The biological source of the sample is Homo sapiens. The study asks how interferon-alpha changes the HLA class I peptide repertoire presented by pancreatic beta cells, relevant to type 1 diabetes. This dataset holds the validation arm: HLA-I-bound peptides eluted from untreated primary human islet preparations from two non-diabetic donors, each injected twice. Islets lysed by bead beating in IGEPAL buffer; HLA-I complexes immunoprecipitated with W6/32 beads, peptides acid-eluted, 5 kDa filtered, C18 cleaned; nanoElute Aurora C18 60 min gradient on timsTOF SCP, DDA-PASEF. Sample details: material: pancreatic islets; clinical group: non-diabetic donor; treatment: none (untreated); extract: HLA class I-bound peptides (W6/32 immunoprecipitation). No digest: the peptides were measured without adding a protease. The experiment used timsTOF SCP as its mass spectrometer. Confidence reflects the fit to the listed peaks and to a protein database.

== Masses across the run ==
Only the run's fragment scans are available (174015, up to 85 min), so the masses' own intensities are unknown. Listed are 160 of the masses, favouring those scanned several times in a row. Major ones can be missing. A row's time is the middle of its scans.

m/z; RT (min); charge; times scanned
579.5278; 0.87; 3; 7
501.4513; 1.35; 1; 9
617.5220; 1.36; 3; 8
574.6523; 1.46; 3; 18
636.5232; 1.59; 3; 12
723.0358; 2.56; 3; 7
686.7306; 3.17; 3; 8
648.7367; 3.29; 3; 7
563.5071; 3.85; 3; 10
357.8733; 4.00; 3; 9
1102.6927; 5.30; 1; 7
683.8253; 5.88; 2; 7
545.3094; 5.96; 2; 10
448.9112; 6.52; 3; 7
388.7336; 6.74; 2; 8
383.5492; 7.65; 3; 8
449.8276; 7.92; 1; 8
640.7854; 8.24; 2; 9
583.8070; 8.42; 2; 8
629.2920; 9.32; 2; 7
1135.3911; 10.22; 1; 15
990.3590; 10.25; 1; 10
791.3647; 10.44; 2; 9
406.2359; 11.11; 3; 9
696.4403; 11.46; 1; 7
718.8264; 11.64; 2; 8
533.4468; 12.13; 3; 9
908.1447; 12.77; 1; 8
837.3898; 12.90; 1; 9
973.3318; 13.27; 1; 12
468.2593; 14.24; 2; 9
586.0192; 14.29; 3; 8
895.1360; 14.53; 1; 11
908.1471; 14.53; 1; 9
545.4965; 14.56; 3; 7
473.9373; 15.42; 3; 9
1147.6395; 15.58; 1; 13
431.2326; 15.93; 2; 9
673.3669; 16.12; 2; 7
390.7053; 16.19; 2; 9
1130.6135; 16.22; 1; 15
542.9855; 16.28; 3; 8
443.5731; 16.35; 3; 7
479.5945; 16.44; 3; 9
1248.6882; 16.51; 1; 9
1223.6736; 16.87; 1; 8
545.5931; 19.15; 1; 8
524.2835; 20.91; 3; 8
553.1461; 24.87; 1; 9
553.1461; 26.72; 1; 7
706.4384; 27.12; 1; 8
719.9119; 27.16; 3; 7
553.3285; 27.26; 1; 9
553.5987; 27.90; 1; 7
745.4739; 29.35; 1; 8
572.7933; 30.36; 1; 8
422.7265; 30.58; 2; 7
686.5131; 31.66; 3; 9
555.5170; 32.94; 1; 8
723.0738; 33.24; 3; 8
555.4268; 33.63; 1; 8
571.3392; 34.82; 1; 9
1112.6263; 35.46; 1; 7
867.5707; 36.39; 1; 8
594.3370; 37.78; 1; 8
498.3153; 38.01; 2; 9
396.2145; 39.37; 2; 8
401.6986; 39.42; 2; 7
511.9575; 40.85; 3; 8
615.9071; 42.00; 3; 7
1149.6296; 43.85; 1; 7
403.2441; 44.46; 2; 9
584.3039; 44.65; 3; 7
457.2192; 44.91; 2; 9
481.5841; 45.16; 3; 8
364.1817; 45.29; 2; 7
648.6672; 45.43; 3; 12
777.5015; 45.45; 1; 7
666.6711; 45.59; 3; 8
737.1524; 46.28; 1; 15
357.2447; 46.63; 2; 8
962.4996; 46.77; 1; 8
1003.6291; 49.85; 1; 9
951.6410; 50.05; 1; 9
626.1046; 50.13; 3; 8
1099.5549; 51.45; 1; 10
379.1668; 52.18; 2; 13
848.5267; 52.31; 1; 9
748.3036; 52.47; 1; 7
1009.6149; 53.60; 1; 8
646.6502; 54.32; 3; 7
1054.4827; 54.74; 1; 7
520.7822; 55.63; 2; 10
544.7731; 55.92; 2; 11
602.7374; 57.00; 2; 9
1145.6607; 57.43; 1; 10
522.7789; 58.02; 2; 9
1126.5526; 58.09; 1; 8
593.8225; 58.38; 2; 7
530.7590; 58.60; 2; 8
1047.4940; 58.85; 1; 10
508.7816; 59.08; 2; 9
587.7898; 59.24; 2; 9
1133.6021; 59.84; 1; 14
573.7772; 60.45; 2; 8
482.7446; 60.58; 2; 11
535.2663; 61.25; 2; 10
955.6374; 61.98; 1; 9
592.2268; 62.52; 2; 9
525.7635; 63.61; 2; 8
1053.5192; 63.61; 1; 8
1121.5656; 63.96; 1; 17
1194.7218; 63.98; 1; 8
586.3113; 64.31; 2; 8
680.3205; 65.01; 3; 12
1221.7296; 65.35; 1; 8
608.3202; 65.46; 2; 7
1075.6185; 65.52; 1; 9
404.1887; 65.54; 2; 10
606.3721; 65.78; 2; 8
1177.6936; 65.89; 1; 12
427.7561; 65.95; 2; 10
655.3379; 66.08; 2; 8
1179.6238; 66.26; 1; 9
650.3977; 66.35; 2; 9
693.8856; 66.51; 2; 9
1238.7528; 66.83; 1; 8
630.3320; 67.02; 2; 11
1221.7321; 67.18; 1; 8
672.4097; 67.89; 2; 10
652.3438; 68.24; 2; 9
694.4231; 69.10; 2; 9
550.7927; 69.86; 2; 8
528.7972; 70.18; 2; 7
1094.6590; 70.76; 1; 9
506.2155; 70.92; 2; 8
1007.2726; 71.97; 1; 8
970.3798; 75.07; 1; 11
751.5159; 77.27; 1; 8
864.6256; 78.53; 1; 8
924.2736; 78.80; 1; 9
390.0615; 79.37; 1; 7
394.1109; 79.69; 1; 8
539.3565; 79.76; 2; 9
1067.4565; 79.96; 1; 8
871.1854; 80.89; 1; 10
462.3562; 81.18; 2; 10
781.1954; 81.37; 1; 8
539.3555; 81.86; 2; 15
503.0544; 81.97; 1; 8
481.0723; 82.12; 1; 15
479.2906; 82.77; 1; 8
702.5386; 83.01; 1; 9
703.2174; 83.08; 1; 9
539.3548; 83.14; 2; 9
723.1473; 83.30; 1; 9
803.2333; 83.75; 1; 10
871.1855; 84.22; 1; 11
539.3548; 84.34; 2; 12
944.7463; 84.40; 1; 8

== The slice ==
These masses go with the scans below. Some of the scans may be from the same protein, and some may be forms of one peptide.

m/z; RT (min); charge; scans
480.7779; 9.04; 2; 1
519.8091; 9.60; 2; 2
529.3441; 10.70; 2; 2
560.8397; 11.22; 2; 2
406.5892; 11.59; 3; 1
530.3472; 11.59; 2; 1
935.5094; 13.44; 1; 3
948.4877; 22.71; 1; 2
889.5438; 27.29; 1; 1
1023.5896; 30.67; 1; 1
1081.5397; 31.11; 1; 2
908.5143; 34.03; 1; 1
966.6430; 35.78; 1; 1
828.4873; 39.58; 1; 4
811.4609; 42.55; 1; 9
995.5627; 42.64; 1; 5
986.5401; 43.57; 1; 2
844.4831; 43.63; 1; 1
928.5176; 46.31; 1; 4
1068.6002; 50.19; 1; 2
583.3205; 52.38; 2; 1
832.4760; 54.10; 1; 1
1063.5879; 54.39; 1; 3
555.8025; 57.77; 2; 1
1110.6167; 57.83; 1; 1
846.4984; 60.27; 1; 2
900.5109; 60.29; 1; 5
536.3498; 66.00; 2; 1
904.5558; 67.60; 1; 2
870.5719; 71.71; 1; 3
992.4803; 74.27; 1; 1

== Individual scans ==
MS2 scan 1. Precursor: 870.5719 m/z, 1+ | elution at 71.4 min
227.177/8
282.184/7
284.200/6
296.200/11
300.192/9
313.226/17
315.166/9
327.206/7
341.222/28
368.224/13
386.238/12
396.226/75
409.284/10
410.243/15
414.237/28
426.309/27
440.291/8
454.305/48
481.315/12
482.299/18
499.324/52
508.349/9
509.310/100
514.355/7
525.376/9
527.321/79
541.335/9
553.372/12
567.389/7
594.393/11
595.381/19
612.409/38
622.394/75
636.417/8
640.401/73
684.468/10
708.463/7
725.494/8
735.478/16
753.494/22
Sequences that fit:
#1 SVIGGLLLV [firm]
Source protein: Surfeit locus protein 4 (SURF4, O15260)
Peak annotations:
514.355,y5
684.468,y7
300.192,b3
414.237,b5
527.321,b6
640.401,b7
753.494,b8
396.226,b5-H2O
509.310,b6-H2O
622.394,b7-H2O
735.478,b8-H2O
386.238,a5
499.324,a6
612.409,a7
725.494,a8
227.177,LL internal
284.200,GLL internal
327.206,VIGG internal
341.222,IGGL internal

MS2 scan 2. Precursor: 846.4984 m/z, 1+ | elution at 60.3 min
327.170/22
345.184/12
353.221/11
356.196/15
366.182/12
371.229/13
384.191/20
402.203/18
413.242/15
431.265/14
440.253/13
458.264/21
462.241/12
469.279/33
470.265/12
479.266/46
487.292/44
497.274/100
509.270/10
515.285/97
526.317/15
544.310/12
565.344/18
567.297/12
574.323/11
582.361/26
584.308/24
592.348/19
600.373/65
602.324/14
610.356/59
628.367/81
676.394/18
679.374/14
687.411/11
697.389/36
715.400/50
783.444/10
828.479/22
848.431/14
Sequences that fit:
#1 GLSGSILSI [tentative]
#2 KSGELISL [speculative]
The fragments do not clearly separate these candidates.
Source protein: Ferroportin (SLC40A1, Q9NP59), if the peptide is right
Peak annotations under the best match:
676.394,y7
402.203,b5
515.285,b6
628.367,b7
715.400,b8
384.191,b5-H2O
497.274,b6-H2O
610.356,b7-H2O
697.389,b8-H2O
487.292,a6
600.373,a7
687.411,a8
828.479,parent-H2O
345.184,LSGS internal
371.229,GSIL internal

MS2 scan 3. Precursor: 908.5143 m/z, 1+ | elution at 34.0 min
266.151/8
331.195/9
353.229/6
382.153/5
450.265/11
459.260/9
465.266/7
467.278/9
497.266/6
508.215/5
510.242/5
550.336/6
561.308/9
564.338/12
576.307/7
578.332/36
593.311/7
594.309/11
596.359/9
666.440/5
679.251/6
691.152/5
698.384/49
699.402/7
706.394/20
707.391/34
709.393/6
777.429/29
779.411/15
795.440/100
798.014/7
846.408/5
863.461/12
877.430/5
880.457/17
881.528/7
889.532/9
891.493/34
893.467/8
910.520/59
Sequences that fit:
#1 IPPAAQQAL [firm]
Source protein: RNA-binding protein 39 (RBM39, Q14498)
Peak annotations:
331.195,y3
459.260,y4
698.384,y7
795.440,y8
450.265,b5
578.332,b6
706.394,b7
777.429,b8
561.308,b6-NH3
550.336,a6
891.493,parent-NH3
266.151,PPA internal
593.311,PPAAQQ internal

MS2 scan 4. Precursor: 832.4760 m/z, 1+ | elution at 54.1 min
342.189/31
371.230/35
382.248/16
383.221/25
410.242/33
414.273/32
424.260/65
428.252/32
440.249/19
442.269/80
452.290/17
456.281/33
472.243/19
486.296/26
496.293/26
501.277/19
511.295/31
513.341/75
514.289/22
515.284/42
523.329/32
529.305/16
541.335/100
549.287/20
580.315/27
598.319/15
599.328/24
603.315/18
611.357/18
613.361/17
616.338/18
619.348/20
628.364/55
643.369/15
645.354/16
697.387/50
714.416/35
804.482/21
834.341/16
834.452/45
Sequences that fit:
#1 GLLSAVSSV [firm]
Source protein: Telomere length regulation protein TEL2 homolog (TELO2, Q9Y4R8)
Peak annotations:
549.287,y6
371.230,b4
442.269,b5
541.335,b6
628.364,b7
424.260,b5-H2O
523.329,b6-H2O
697.387,b8-H2O
414.273,a5
513.341,a6

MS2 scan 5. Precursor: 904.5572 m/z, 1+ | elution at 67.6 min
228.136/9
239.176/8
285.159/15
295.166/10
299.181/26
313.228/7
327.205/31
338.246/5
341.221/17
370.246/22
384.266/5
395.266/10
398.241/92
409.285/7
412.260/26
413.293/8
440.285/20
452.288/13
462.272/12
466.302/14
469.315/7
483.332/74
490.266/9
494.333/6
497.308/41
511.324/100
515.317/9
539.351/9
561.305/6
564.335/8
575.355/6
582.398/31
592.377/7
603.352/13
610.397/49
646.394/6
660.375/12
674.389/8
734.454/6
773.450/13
Sequences that fit:
#1 AVIGGLVYL [good]
Source protein: Dolichyl-diphosphooligosaccharide--protein glycosyltransferase subunit MAGT1 (MAGT1, Q9H0U3)
Peak annotations:
295.166,y2
564.335,y5
734.454,y7
341.221,b4
398.241,b5
511.324,b6
610.397,b7
773.450,b8
592.377,b7-H2O
313.228,a4
370.246,a5
483.332,a6
582.398,a7
228.136,IGG internal
327.205,VIGG internal

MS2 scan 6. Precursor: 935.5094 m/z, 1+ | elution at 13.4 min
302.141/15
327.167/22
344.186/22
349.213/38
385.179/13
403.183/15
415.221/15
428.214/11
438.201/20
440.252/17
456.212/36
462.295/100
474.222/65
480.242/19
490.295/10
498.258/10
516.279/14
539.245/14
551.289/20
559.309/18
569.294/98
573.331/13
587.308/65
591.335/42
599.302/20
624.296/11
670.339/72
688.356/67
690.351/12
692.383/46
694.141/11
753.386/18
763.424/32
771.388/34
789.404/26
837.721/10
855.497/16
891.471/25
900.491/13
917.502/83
Sequences that fit:
#1 ATATELTTK [firm]
Source protein: E3 ubiquitin-protein ligase makorin-1 (MKRN1, Q9UHC7) (or a close relative)
Peak annotations:
349.213,y3
462.295,y4
591.335,y5
692.383,y6
763.424,y7
474.222,b5
587.308,b6
688.356,b7
789.404,b8
573.331,y5-H2O
327.167,b4-H2O
456.212,b5-H2O
569.294,b6-H2O
670.339,b7-H2O
771.388,b8-H2O
559.309,a6
917.502,parent-H2O
302.141,ATE internal
344.186,TEL internal
403.183,TATE internal
415.221,ATEL internal

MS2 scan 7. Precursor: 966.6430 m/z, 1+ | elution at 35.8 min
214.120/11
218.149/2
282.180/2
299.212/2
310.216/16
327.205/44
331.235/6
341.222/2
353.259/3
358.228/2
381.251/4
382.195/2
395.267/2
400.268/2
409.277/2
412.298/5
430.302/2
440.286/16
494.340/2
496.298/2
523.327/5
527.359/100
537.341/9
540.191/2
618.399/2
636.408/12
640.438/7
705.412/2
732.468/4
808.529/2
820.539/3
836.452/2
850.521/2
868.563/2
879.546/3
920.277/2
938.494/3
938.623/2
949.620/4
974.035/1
Sequences that fit:
#1 VNIIPVIAK [firm]
Source protein: Neuronal-specific septin-3 (SEPTIN3, Q9UH03) (or a close relative)
Peak annotations:
218.149,y2
331.235,y3
430.302,y4
527.359,y5
640.438,y6
214.120,b2
327.205,b3
440.286,b4
537.341,b5
636.408,b6
820.539,b8
412.298,y4-H2O
850.521,y8-NH3
618.399,b6-H2O
732.468,b7-NH3
299.212,a3
949.620,parent-NH3
310.216,IPV internal
341.222,NII internal
381.251,PVIA internal

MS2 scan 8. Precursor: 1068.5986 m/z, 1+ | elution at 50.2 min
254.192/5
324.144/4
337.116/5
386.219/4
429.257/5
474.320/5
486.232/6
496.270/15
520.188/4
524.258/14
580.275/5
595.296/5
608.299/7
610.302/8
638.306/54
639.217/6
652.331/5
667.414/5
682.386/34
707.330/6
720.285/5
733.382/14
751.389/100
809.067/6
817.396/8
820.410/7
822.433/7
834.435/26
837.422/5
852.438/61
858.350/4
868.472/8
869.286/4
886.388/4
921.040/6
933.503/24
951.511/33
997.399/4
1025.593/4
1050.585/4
Sequences that fit:
#1 SLWHNITVV [firm]
Source protein: Neurobeachin-like protein 1 (NBEAL1, Q6ZS30)
Peak annotations:
682.386,y6
868.472,y7
524.258,b4
638.306,b5
751.389,b6
852.438,b7
951.511,b8
733.382,b6-H2O
834.435,b7-H2O
933.503,b8-H2O
496.270,a4
610.302,a5
1050.585,parent-H2O
324.144,WH internal

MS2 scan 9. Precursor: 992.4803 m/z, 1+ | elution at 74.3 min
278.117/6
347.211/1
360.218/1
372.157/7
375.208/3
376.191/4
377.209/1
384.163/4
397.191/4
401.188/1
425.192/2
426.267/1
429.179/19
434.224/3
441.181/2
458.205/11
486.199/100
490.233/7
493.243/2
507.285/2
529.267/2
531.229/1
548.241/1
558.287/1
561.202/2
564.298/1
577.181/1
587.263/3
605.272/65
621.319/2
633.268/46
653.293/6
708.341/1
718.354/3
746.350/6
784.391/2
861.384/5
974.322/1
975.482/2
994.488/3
Sequences that fit:
#1 (-17.03)-QPYGGFLDI [firm]
Source protein: Cyclin-G-associated kinase (GAK, O14976)
Peak annotations:
360.218,y3
507.285,y4
564.298,y5
621.319,y6
784.391,y7
372.157,b3
429.179,b4
486.199,b5
633.268,b6
746.350,b7
861.384,b8
401.188,a4
458.205,a5
605.272,a6
718.354,a7
278.117,YGG internal
375.208,GGFL internal
376.191,FLD internal

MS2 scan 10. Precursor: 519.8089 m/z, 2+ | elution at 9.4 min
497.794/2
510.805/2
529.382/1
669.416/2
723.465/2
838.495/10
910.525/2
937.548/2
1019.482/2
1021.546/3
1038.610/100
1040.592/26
Sequences that fit:
#1 TVDGHLIRK [good]
Source protein: BLOC-3 complex member HPS1 (HPS1, Q92902)
Peak annotations:
529.382,y4
723.465,y6
838.495,y7
937.548,y8
510.805,parent-H2O^2+
1038.610,parent

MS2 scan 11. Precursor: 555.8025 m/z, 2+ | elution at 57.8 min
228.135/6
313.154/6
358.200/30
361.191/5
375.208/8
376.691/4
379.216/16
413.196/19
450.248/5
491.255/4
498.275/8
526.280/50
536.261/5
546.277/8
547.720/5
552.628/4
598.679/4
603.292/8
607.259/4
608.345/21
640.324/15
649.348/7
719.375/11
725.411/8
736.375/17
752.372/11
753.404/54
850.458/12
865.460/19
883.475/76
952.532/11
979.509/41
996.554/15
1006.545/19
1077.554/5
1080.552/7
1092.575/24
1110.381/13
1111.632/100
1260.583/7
Sequences that fit:
#1 NLFQHLPEL [firm]
Source protein: Neurobeachin-like protein 1 (NBEAL1, Q6ZS30)
Peak annotations:
358.200,y3
608.345,y5
883.475,y7
996.554,y8
228.135,b2
375.208,b3
640.324,b5
753.404,b6
850.458,b7
979.509,b8
719.375,y6-NH3
865.460,y7-H2O
725.411,a6
379.216,QHL internal
413.196,FQH internal
526.280,LFQH internal

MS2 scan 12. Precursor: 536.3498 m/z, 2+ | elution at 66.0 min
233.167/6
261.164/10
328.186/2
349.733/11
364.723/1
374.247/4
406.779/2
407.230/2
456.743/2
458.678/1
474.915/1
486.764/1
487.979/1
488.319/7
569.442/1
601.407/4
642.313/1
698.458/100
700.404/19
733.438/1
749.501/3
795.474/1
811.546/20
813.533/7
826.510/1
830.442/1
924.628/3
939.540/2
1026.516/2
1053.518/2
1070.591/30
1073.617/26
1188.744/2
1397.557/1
Sequences that fit:
#1 FLIPLVRTL [firm]
Source protein: Neurobeachin-like protein 1 (NBEAL1, Q6ZS30)
Peak annotations:
488.319,y4
601.407,y5
698.458,y6
349.733,y6^2+
811.546,y7
924.628,y8
261.164,b2
374.247,b3
233.167,a2

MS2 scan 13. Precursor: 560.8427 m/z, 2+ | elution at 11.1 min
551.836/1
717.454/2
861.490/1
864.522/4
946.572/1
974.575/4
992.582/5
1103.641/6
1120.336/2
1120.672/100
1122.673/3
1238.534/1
Sequences that fit:
#1 KQFESKIIK [good]
Source protein: E3 ubiquitin-protein ligase makorin-1 (MKRN1, Q9UHC7)
Peak annotations:
717.454,y6
864.522,y7
992.582,y8
861.490,b7
974.575,b8
946.572,a8
551.836,parent-H2O^2+
1120.672,parent

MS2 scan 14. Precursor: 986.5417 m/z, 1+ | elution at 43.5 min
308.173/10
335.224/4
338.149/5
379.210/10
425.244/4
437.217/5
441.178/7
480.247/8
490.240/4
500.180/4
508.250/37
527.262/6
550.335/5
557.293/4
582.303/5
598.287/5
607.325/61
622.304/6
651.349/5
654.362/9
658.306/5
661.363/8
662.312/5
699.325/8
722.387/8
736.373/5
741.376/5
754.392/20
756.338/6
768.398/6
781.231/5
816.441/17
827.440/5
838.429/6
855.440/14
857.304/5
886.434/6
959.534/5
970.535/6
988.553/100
Sequences that fit:
#1 AVHAEVFTI [firm]
Source protein: Exocyst complex component 2 (EXOC2, Q96KP1)
Peak annotations:
308.173,b3
379.210,b4
508.250,b5
607.325,b6
754.392,b7
855.440,b8
661.363,y6-H2O
490.240,b5-H2O
736.373,b7-H2O
827.440,a8
338.149,HAE internal
437.217,VHAE internal

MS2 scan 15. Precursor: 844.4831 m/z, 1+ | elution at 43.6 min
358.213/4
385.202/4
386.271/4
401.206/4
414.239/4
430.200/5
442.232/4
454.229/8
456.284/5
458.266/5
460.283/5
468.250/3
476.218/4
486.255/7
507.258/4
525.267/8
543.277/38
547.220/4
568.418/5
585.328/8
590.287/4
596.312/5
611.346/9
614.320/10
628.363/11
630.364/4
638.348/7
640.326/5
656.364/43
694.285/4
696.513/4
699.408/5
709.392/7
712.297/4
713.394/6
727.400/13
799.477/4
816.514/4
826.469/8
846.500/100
Sequences that fit:
#1 ALAETGIAV [firm]
Source protein: Arginine/serine-rich coiled-coil protein 2 (RSRC2, Q7L4I2)
Peak annotations:
460.283,y5
385.202,b4
486.255,b5
543.277,b6
656.364,b7
727.400,b8
468.250,b5-H2O
525.267,b6-H2O
638.348,b7-H2O
709.392,b8-H2O
458.266,a5
628.363,a7
699.408,a8
826.469,parent-H2O
401.206,ETGI internal

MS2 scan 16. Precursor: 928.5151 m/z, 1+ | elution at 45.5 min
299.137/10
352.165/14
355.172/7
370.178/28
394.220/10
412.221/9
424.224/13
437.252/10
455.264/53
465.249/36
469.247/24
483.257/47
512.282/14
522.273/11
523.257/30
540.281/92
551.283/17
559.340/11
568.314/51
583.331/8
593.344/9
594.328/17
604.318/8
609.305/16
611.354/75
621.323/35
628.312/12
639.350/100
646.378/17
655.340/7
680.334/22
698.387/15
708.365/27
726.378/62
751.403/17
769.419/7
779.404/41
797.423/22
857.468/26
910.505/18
Sequences that fit:
#1 APNSLGVSAL [firm]
Source protein: Hepatocyte nuclear factor 4-alpha (HNF4A, P41235)
Peak annotations:
559.340,y6
646.378,y7
857.468,y9
370.178,b4
483.257,b5
540.281,b6
639.350,b7
726.378,b8
797.423,b9
465.249,b5-H2O
522.273,b6-H2O
523.257,b6-NH3
621.323,b7-H2O
708.365,b8-H2O
779.404,b9-H2O
455.264,a5
512.282,a6
611.354,a7
698.387,a8
769.419,a9
910.505,parent-H2O
299.137,PNS internal
412.221,PNSL internal
469.247,PNSLG internal
568.314,PNSLGV internal

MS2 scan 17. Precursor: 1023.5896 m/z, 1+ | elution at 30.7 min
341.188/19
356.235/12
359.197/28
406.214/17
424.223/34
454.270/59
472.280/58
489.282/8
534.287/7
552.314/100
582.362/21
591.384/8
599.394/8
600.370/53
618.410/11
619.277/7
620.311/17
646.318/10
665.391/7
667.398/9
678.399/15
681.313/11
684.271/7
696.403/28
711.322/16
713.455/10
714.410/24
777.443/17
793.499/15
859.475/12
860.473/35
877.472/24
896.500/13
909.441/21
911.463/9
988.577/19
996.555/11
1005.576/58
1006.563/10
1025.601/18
Sequences that fit:
#1 ETKIKNYK [firm]
Source protein: Cytochrome c oxidase subunit 6B1 (COX6B1, P14854)
Peak annotations:
424.223,y3
552.314,y4
665.391,y5
793.499,y6
359.197,b3
472.280,b4
600.370,b5
714.410,b6
877.472,b7
406.214,y3-H2O
454.270,b4-H2O
582.362,b5-H2O
696.403,b6-H2O
859.475,b7-H2O
860.473,b7-NH3
1005.576,parent-H2O
1006.563,parent-NH3
356.235,IKN internal

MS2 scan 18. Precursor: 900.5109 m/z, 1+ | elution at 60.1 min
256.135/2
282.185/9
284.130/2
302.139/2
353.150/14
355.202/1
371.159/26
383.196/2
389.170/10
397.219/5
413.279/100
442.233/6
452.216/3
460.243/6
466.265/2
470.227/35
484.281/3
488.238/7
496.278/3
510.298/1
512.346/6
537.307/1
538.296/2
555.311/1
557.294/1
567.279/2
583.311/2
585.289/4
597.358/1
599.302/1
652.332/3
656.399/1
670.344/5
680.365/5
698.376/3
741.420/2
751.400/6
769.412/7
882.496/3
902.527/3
Sequences that fit:
#1 DVSSVPLAI [firm]
Source protein: RNA-binding protein 39 (RBM39, Q14498)
Peak annotations:
413.279,y4
512.346,y5
302.139,b3
389.170,b4
488.238,b5
585.289,b6
698.376,b7
769.412,b8
371.159,b4-H2O
470.227,b5-H2O
567.279,b6-H2O
680.365,b7-H2O
751.400,b8-H2O
460.243,a5
557.294,a6
741.420,a8
882.496,parent-H2O
282.185,PLA internal

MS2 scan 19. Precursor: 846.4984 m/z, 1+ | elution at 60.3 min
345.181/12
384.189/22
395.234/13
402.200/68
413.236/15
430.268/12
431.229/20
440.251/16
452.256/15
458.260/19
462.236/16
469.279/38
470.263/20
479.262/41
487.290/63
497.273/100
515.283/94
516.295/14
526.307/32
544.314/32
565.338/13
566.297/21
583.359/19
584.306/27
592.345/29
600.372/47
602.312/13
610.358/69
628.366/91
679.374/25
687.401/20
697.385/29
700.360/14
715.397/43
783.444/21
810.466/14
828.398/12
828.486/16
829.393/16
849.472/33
Sequences that fit:
#1 KSGELISL [fair]
#2 GLSGSILSI [speculative]
#3 KEISGSLI [speculative]
The fragments do not clearly separate these candidates.
Peak annotations under the best match:
402.200,b4
515.283,b5
628.366,b6
715.397,b7
700.360,y7-H2O
384.189,b4-H2O
497.273,b5-H2O
610.358,b6-H2O
697.385,b7-H2O
487.290,a5
600.372,a6
687.401,a7
828.486,parent-H2O
413.236,GELI internal
516.295,b5 isotope

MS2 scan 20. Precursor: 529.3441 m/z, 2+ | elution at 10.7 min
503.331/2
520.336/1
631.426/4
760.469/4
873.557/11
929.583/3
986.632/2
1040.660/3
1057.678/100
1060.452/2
Sequences that fit:
#1 AILEKSRLK [firm]
Source protein: Pre-mRNA-processing factor 6 (PRPF6, O94906)
Peak annotations:
503.331,y4
631.426,y5
760.469,y6
873.557,y7
986.632,y8
520.336,parent-H2O^2+
1057.678,parent

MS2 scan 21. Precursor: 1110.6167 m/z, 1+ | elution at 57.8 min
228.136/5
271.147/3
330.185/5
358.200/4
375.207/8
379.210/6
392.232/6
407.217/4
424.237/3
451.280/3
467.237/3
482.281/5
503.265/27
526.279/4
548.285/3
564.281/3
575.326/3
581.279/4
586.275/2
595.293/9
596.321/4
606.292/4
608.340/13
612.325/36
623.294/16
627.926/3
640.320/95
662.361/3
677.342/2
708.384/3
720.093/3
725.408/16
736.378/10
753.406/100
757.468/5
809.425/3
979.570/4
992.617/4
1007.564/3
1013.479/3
Same neutral mass as scan 11, at another charge and at about the same time. Recurring here: scan 11's b2, b3, b5, b6, y3 and y5.
Sequences that fit:
#1 NLFQHLPEL [firm]
Source protein: Neurobeachin-like protein 1 (NBEAL1, Q6ZS30)
Peak annotations:
358.200,y3
608.340,y5
228.136,b2
375.207,b3
503.265,b4
640.320,b5
753.406,b6
623.294,b5-NH3
612.325,a5
725.408,a6
379.210,QHL internal
526.279,LFQH internal

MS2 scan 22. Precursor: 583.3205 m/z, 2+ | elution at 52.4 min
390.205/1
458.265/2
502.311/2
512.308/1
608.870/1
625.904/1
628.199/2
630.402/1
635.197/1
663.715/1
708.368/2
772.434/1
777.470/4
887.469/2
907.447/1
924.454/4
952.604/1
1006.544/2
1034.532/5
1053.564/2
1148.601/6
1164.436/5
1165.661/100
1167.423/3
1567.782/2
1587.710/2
Sequences that fit:
#1 KLTDWKDFL [good]
Source protein: BLOC-3 complex member HPS1 (HPS1, Q92902)
Peak annotations:
708.368,y5
924.454,y7
458.265,b4
772.434,b6
887.469,b7
1034.532,b8
907.447,y7-NH3
1006.544,a8

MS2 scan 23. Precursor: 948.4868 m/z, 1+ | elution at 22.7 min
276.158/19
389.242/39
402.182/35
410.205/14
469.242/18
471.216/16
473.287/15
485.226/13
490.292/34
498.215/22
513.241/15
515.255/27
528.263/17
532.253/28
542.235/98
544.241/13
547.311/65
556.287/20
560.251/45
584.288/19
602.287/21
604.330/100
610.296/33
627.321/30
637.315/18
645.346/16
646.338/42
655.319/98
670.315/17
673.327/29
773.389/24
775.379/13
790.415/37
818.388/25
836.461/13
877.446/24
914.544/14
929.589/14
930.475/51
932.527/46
Sequences that fit:
#1 ASWGGTIEK [firm]
Source protein: Neurobeachin-like protein 1 (NBEAL1, Q6ZS30)
Peak annotations:
276.158,y2
389.242,y3
490.292,y4
547.311,y5
604.330,y6
790.415,y7
877.446,y8
402.182,b4
560.251,b6
673.327,b7
773.389,y7-NH3
542.235,b6-H2O
655.319,b7-H2O
532.253,a6
645.346,a7
930.475,parent-H2O

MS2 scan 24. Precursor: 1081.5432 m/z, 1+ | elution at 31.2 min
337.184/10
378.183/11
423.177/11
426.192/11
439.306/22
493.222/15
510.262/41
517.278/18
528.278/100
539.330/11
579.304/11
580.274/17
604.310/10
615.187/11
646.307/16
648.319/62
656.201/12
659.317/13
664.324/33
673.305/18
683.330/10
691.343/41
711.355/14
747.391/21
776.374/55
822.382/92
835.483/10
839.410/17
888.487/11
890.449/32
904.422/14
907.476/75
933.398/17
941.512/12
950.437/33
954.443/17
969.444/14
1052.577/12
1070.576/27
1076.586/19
Sequences that fit:
#1 SSPKQYMQL [firm]
Source protein: Surfeit locus protein 4 (SURF4, O15260)
Peak annotations:
907.476,y7
528.278,b5
691.343,b6
822.382,b7
950.437,b8
890.449,y7-NH3
510.262,b5-H2O
423.177,QYM internal
517.278,PKQY internal
648.319,PKQYM internal
776.374,PKQYMQ internal

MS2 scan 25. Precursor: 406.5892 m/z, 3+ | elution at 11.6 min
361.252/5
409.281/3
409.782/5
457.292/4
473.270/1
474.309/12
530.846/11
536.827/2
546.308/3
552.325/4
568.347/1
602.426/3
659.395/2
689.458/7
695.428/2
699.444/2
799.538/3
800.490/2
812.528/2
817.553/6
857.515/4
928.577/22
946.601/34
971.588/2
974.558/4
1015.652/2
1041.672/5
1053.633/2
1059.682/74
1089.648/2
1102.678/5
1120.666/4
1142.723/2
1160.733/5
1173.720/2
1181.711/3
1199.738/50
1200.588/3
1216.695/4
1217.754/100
Sequences that fit:
#1 GTIEKSKLITK [firm]
Source protein: Neurobeachin-like protein 1 (NBEAL1, Q6ZS30)
Peak annotations:
602.426,y5
689.458,y6
817.553,y7
409.281,y7^2+
946.601,y8
1059.682,y9
1160.733,y10
857.515,b8
799.538,y7-H2O
928.577,y8-H2O
1041.672,y9-H2O
1142.723,y10-H2O
1053.633,b10-H2O
1217.754,parent
473.270,EKSK internal

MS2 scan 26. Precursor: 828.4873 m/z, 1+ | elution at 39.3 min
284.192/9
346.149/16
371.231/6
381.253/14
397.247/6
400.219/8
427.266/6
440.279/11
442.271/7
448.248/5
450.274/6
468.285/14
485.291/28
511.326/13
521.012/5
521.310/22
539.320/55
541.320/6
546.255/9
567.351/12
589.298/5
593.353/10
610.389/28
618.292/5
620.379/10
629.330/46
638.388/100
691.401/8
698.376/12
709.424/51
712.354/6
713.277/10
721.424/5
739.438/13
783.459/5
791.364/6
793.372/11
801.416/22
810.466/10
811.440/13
Sequences that fit:
#1 APVLSAVAT [good]
Source protein: Cell adhesion molecule CEACAM6 (CEACAM6, P40199)
Peak annotations:
448.248,y5
381.253,b4
468.285,b5
539.320,b6
638.388,b7
709.424,b8
739.438,y8-H2O
450.274,b5-H2O
521.310,b6-H2O
620.379,b7-H2O
691.401,b8-H2O
511.326,a6
610.389,a7
810.466,parent-H2O
811.440,parent-NH3
371.231,VLSA internal
397.247,PVLS internal
567.351,PVLSAV internal

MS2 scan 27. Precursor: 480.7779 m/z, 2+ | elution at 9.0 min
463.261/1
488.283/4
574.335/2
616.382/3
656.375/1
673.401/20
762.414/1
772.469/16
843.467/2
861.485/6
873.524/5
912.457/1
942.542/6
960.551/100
Sequences that fit:
#1 STVGKVRDV [firm]
Source protein: RNA-binding protein 39 (RBM39, Q14498)
Peak annotations:
488.283,y4
616.382,y5
673.401,y6
772.469,y7
873.524,y8
843.467,b8
656.375,y6-NH3
960.551,parent

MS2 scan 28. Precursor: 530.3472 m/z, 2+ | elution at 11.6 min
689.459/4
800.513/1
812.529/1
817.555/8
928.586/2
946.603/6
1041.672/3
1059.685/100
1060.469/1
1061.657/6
Compared with scan 25, the neutral mass is about 158.07 Da lighter. The peaks in common include that scan's y6, y7 and y8.
Sequences that fit:
#1 IEKSKLITK [firm]
Source protein: Neurobeachin-like protein 1 (NBEAL1, Q6ZS30)
Peak annotations:
689.459,y6
817.555,y7
946.603,y8
812.529,b7
800.513,y7-NH3
928.586,y8-H2O
1059.685,parent

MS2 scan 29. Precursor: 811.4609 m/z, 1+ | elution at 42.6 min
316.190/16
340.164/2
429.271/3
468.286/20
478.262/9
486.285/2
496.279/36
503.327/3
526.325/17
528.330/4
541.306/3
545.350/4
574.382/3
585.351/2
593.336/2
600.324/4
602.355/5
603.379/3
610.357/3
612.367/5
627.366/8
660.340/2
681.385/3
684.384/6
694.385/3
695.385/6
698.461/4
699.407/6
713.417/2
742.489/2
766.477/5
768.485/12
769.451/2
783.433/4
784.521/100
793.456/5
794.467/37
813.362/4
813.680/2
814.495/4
Sequences that fit:
#1 SPTPIPTV [good]
#2 TPSPLPTV [speculative]
The fragments do not clearly separate these candidates.
Source protein: E3 ubiquitin-protein ligase makorin-1 (MKRN1, Q9UHC7) (or a close relative)
Peak annotations under the best match:
316.190,y3
429.271,y4
526.325,y5
627.366,y6
496.279,b5
593.336,b6
694.385,b7
478.262,b5-H2O
468.286,a5
793.456,parent-H2O

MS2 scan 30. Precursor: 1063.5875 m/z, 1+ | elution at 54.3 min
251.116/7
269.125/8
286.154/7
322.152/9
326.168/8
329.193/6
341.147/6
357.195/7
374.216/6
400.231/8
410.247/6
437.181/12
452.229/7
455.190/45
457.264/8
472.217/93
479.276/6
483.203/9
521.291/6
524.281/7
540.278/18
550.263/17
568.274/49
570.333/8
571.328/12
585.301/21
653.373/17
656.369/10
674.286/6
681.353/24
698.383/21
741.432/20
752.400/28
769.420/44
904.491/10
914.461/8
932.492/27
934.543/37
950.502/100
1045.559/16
Sequences that fit:
#1 ERADLIAYL [firm]
Source protein: Cytochrome c (CYCS, P99999)
Peak annotations:
479.276,y4
934.543,y8
286.154,b2
357.195,b3
472.217,b4
585.301,b5
698.383,b6
769.420,b7
932.492,b8
455.190,b4-NH3
568.274,b5-NH3
681.353,b6-NH3
752.400,b7-NH3
914.461,b8-H2O
329.193,a3
741.432,a7
904.491,a8
1045.559,parent-H2O

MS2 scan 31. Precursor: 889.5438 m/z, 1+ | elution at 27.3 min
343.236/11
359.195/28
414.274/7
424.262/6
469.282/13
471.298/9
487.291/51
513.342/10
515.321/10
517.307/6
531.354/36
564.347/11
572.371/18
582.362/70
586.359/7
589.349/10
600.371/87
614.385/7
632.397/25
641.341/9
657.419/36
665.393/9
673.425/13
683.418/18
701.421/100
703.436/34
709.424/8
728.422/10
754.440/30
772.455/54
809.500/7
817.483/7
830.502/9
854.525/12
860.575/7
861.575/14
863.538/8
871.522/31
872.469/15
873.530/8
Sequences that fit:
#1 SVATKLTAV [firm]
Source protein: Enhancer of mRNA-decapping protein 4 (EDC4, Q6P2E9)
Peak annotations:
531.354,y5
632.397,y6
703.436,y7
359.195,b4
487.291,b5
600.371,b6
701.421,b7
772.455,b8
513.342,y5-H2O
614.385,y6-H2O
469.282,b5-H2O
582.362,b6-H2O
683.418,b7-H2O
754.440,b8-H2O
572.371,a6
673.425,a7
871.522,parent-H2O
343.236,TKL internal
414.274,ATKL internal

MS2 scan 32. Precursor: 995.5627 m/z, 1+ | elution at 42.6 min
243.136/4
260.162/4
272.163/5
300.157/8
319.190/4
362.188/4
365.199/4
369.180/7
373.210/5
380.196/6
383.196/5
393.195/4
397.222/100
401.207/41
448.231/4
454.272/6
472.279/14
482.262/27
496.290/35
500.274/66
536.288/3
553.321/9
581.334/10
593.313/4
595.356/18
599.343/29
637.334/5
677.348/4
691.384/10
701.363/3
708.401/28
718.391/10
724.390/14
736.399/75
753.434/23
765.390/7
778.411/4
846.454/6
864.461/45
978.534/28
Sequences that fit:
#1 SIAEVVHQL [firm]
Source protein: Cyclin-G-associated kinase (GAK, O14976)
Peak annotations:
260.162,y2
397.222,y3
496.290,y4
595.356,y5
272.163,b3
401.207,b4
500.274,b5
599.343,b6
736.399,b7
864.461,b8
778.411,y7-NH3
383.196,b4-H2O
482.262,b5-H2O
581.334,b6-H2O
718.391,b7-H2O
846.454,b8-H2O
373.210,a4
472.279,a5
708.401,a7
978.534,parent-NH3
300.157,AEV internal
365.199,VHQ internal

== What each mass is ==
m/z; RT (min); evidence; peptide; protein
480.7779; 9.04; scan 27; STVGKVRDV; RBM39
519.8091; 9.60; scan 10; TVDGHLIRK; HPS1
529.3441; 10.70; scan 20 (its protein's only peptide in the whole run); AILEKSRLK; PRPF6 (rests on one peptide)
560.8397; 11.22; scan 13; KQFESKIIK; MKRN1
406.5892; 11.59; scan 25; GTIEKSKLITK; NBEAL1
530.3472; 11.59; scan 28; IEKSKLITK; NBEAL1
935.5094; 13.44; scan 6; ATATELTTK; MKRN1 (or a close relative)
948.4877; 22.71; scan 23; ASWGGTIEK; NBEAL1
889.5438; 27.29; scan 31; SVATKLTAV; EDC4
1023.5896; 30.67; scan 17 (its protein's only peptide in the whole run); ETKIKNYK; COX6B1 (rests on one peptide)
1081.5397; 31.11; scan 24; SSPKQYMQL; SURF4
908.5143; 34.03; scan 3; IPPAAQQAL; RBM39
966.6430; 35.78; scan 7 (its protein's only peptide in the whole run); VNIIPVIAK; SEPTIN3 (or a close relative) (rests on one peptide)
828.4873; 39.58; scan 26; APVLSAVAT; CEACAM6
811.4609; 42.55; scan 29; SPTPIPTV; MKRN1 (or a close relative)
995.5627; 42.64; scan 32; SIAEVVHQL; GAK
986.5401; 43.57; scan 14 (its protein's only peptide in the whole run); AVHAEVFTI; EXOC2 (rests on one peptide)
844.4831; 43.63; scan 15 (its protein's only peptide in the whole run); ALAETGIAV; RSRC2 (rests on one peptide)
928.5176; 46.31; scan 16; APNSLGVSAL; HNF4A
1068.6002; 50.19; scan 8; SLWHNITVV; NBEAL1
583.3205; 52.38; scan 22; KLTDWKDFL; HPS1
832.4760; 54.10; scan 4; GLLSAVSSV; TELO2
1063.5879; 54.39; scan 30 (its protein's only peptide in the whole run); ERADLIAYL; CYCS (rests on one peptide)
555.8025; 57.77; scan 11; NLFQHLPEL; NBEAL1
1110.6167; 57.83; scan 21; NLFQHLPEL; NBEAL1
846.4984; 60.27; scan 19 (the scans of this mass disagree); KSGELISL (uncertain); -
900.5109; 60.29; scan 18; DVSSVPLAI; RBM39
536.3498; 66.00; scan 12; FLIPLVRTL; NBEAL1
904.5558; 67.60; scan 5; AVIGGLVYL; MAGT1
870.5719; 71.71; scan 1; SVIGGLLLV; SURF4
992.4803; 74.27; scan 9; (-17.03)-QPYGGFLDI; GAK

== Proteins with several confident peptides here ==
- Scans 1 and 24: 2 peptides of Surfeit locus protein 4 (SURF4, O15260). These scans cover residues 151-159 and 244-252 of its 269 residues.
- Scans 3, 18 and 27: 3 peptides of RNA-binding protein 39 (RBM39, Q14498). These scans cover residues 174-182, 203-211 and 371-379 of its 530 residues.
- Scans 6, 13 and 29: 3 peptides of E3 ubiquitin-protein ligase makorin-1 (MKRN1, Q9UHC7). These scans cover residues 27-34, 117-125 and 321-329 of its 482 residues. 2 of the peptides could also come from a close relative.
- Scans 8, 11, 12, 21, 23, 25 and 28: 6 peptides of Neurobeachin-like protein 1 (NBEAL1, Q6ZS30). These scans cover residues 663-671, 750-764, 1635-1643 and 2303-2311 of its 2694 residues.
- Scans 9 and 32: 2 peptides of Cyclin-G-associated kinase (GAK, O14976). These scans cover residues 305-313 and 369-377 of its 1311 residues.
- Scans 10 and 22: 2 peptides of BLOC-3 complex member HPS1 (HPS1, Q92902). These scans cover residues 124-132 and 513-521 of its 700 residues.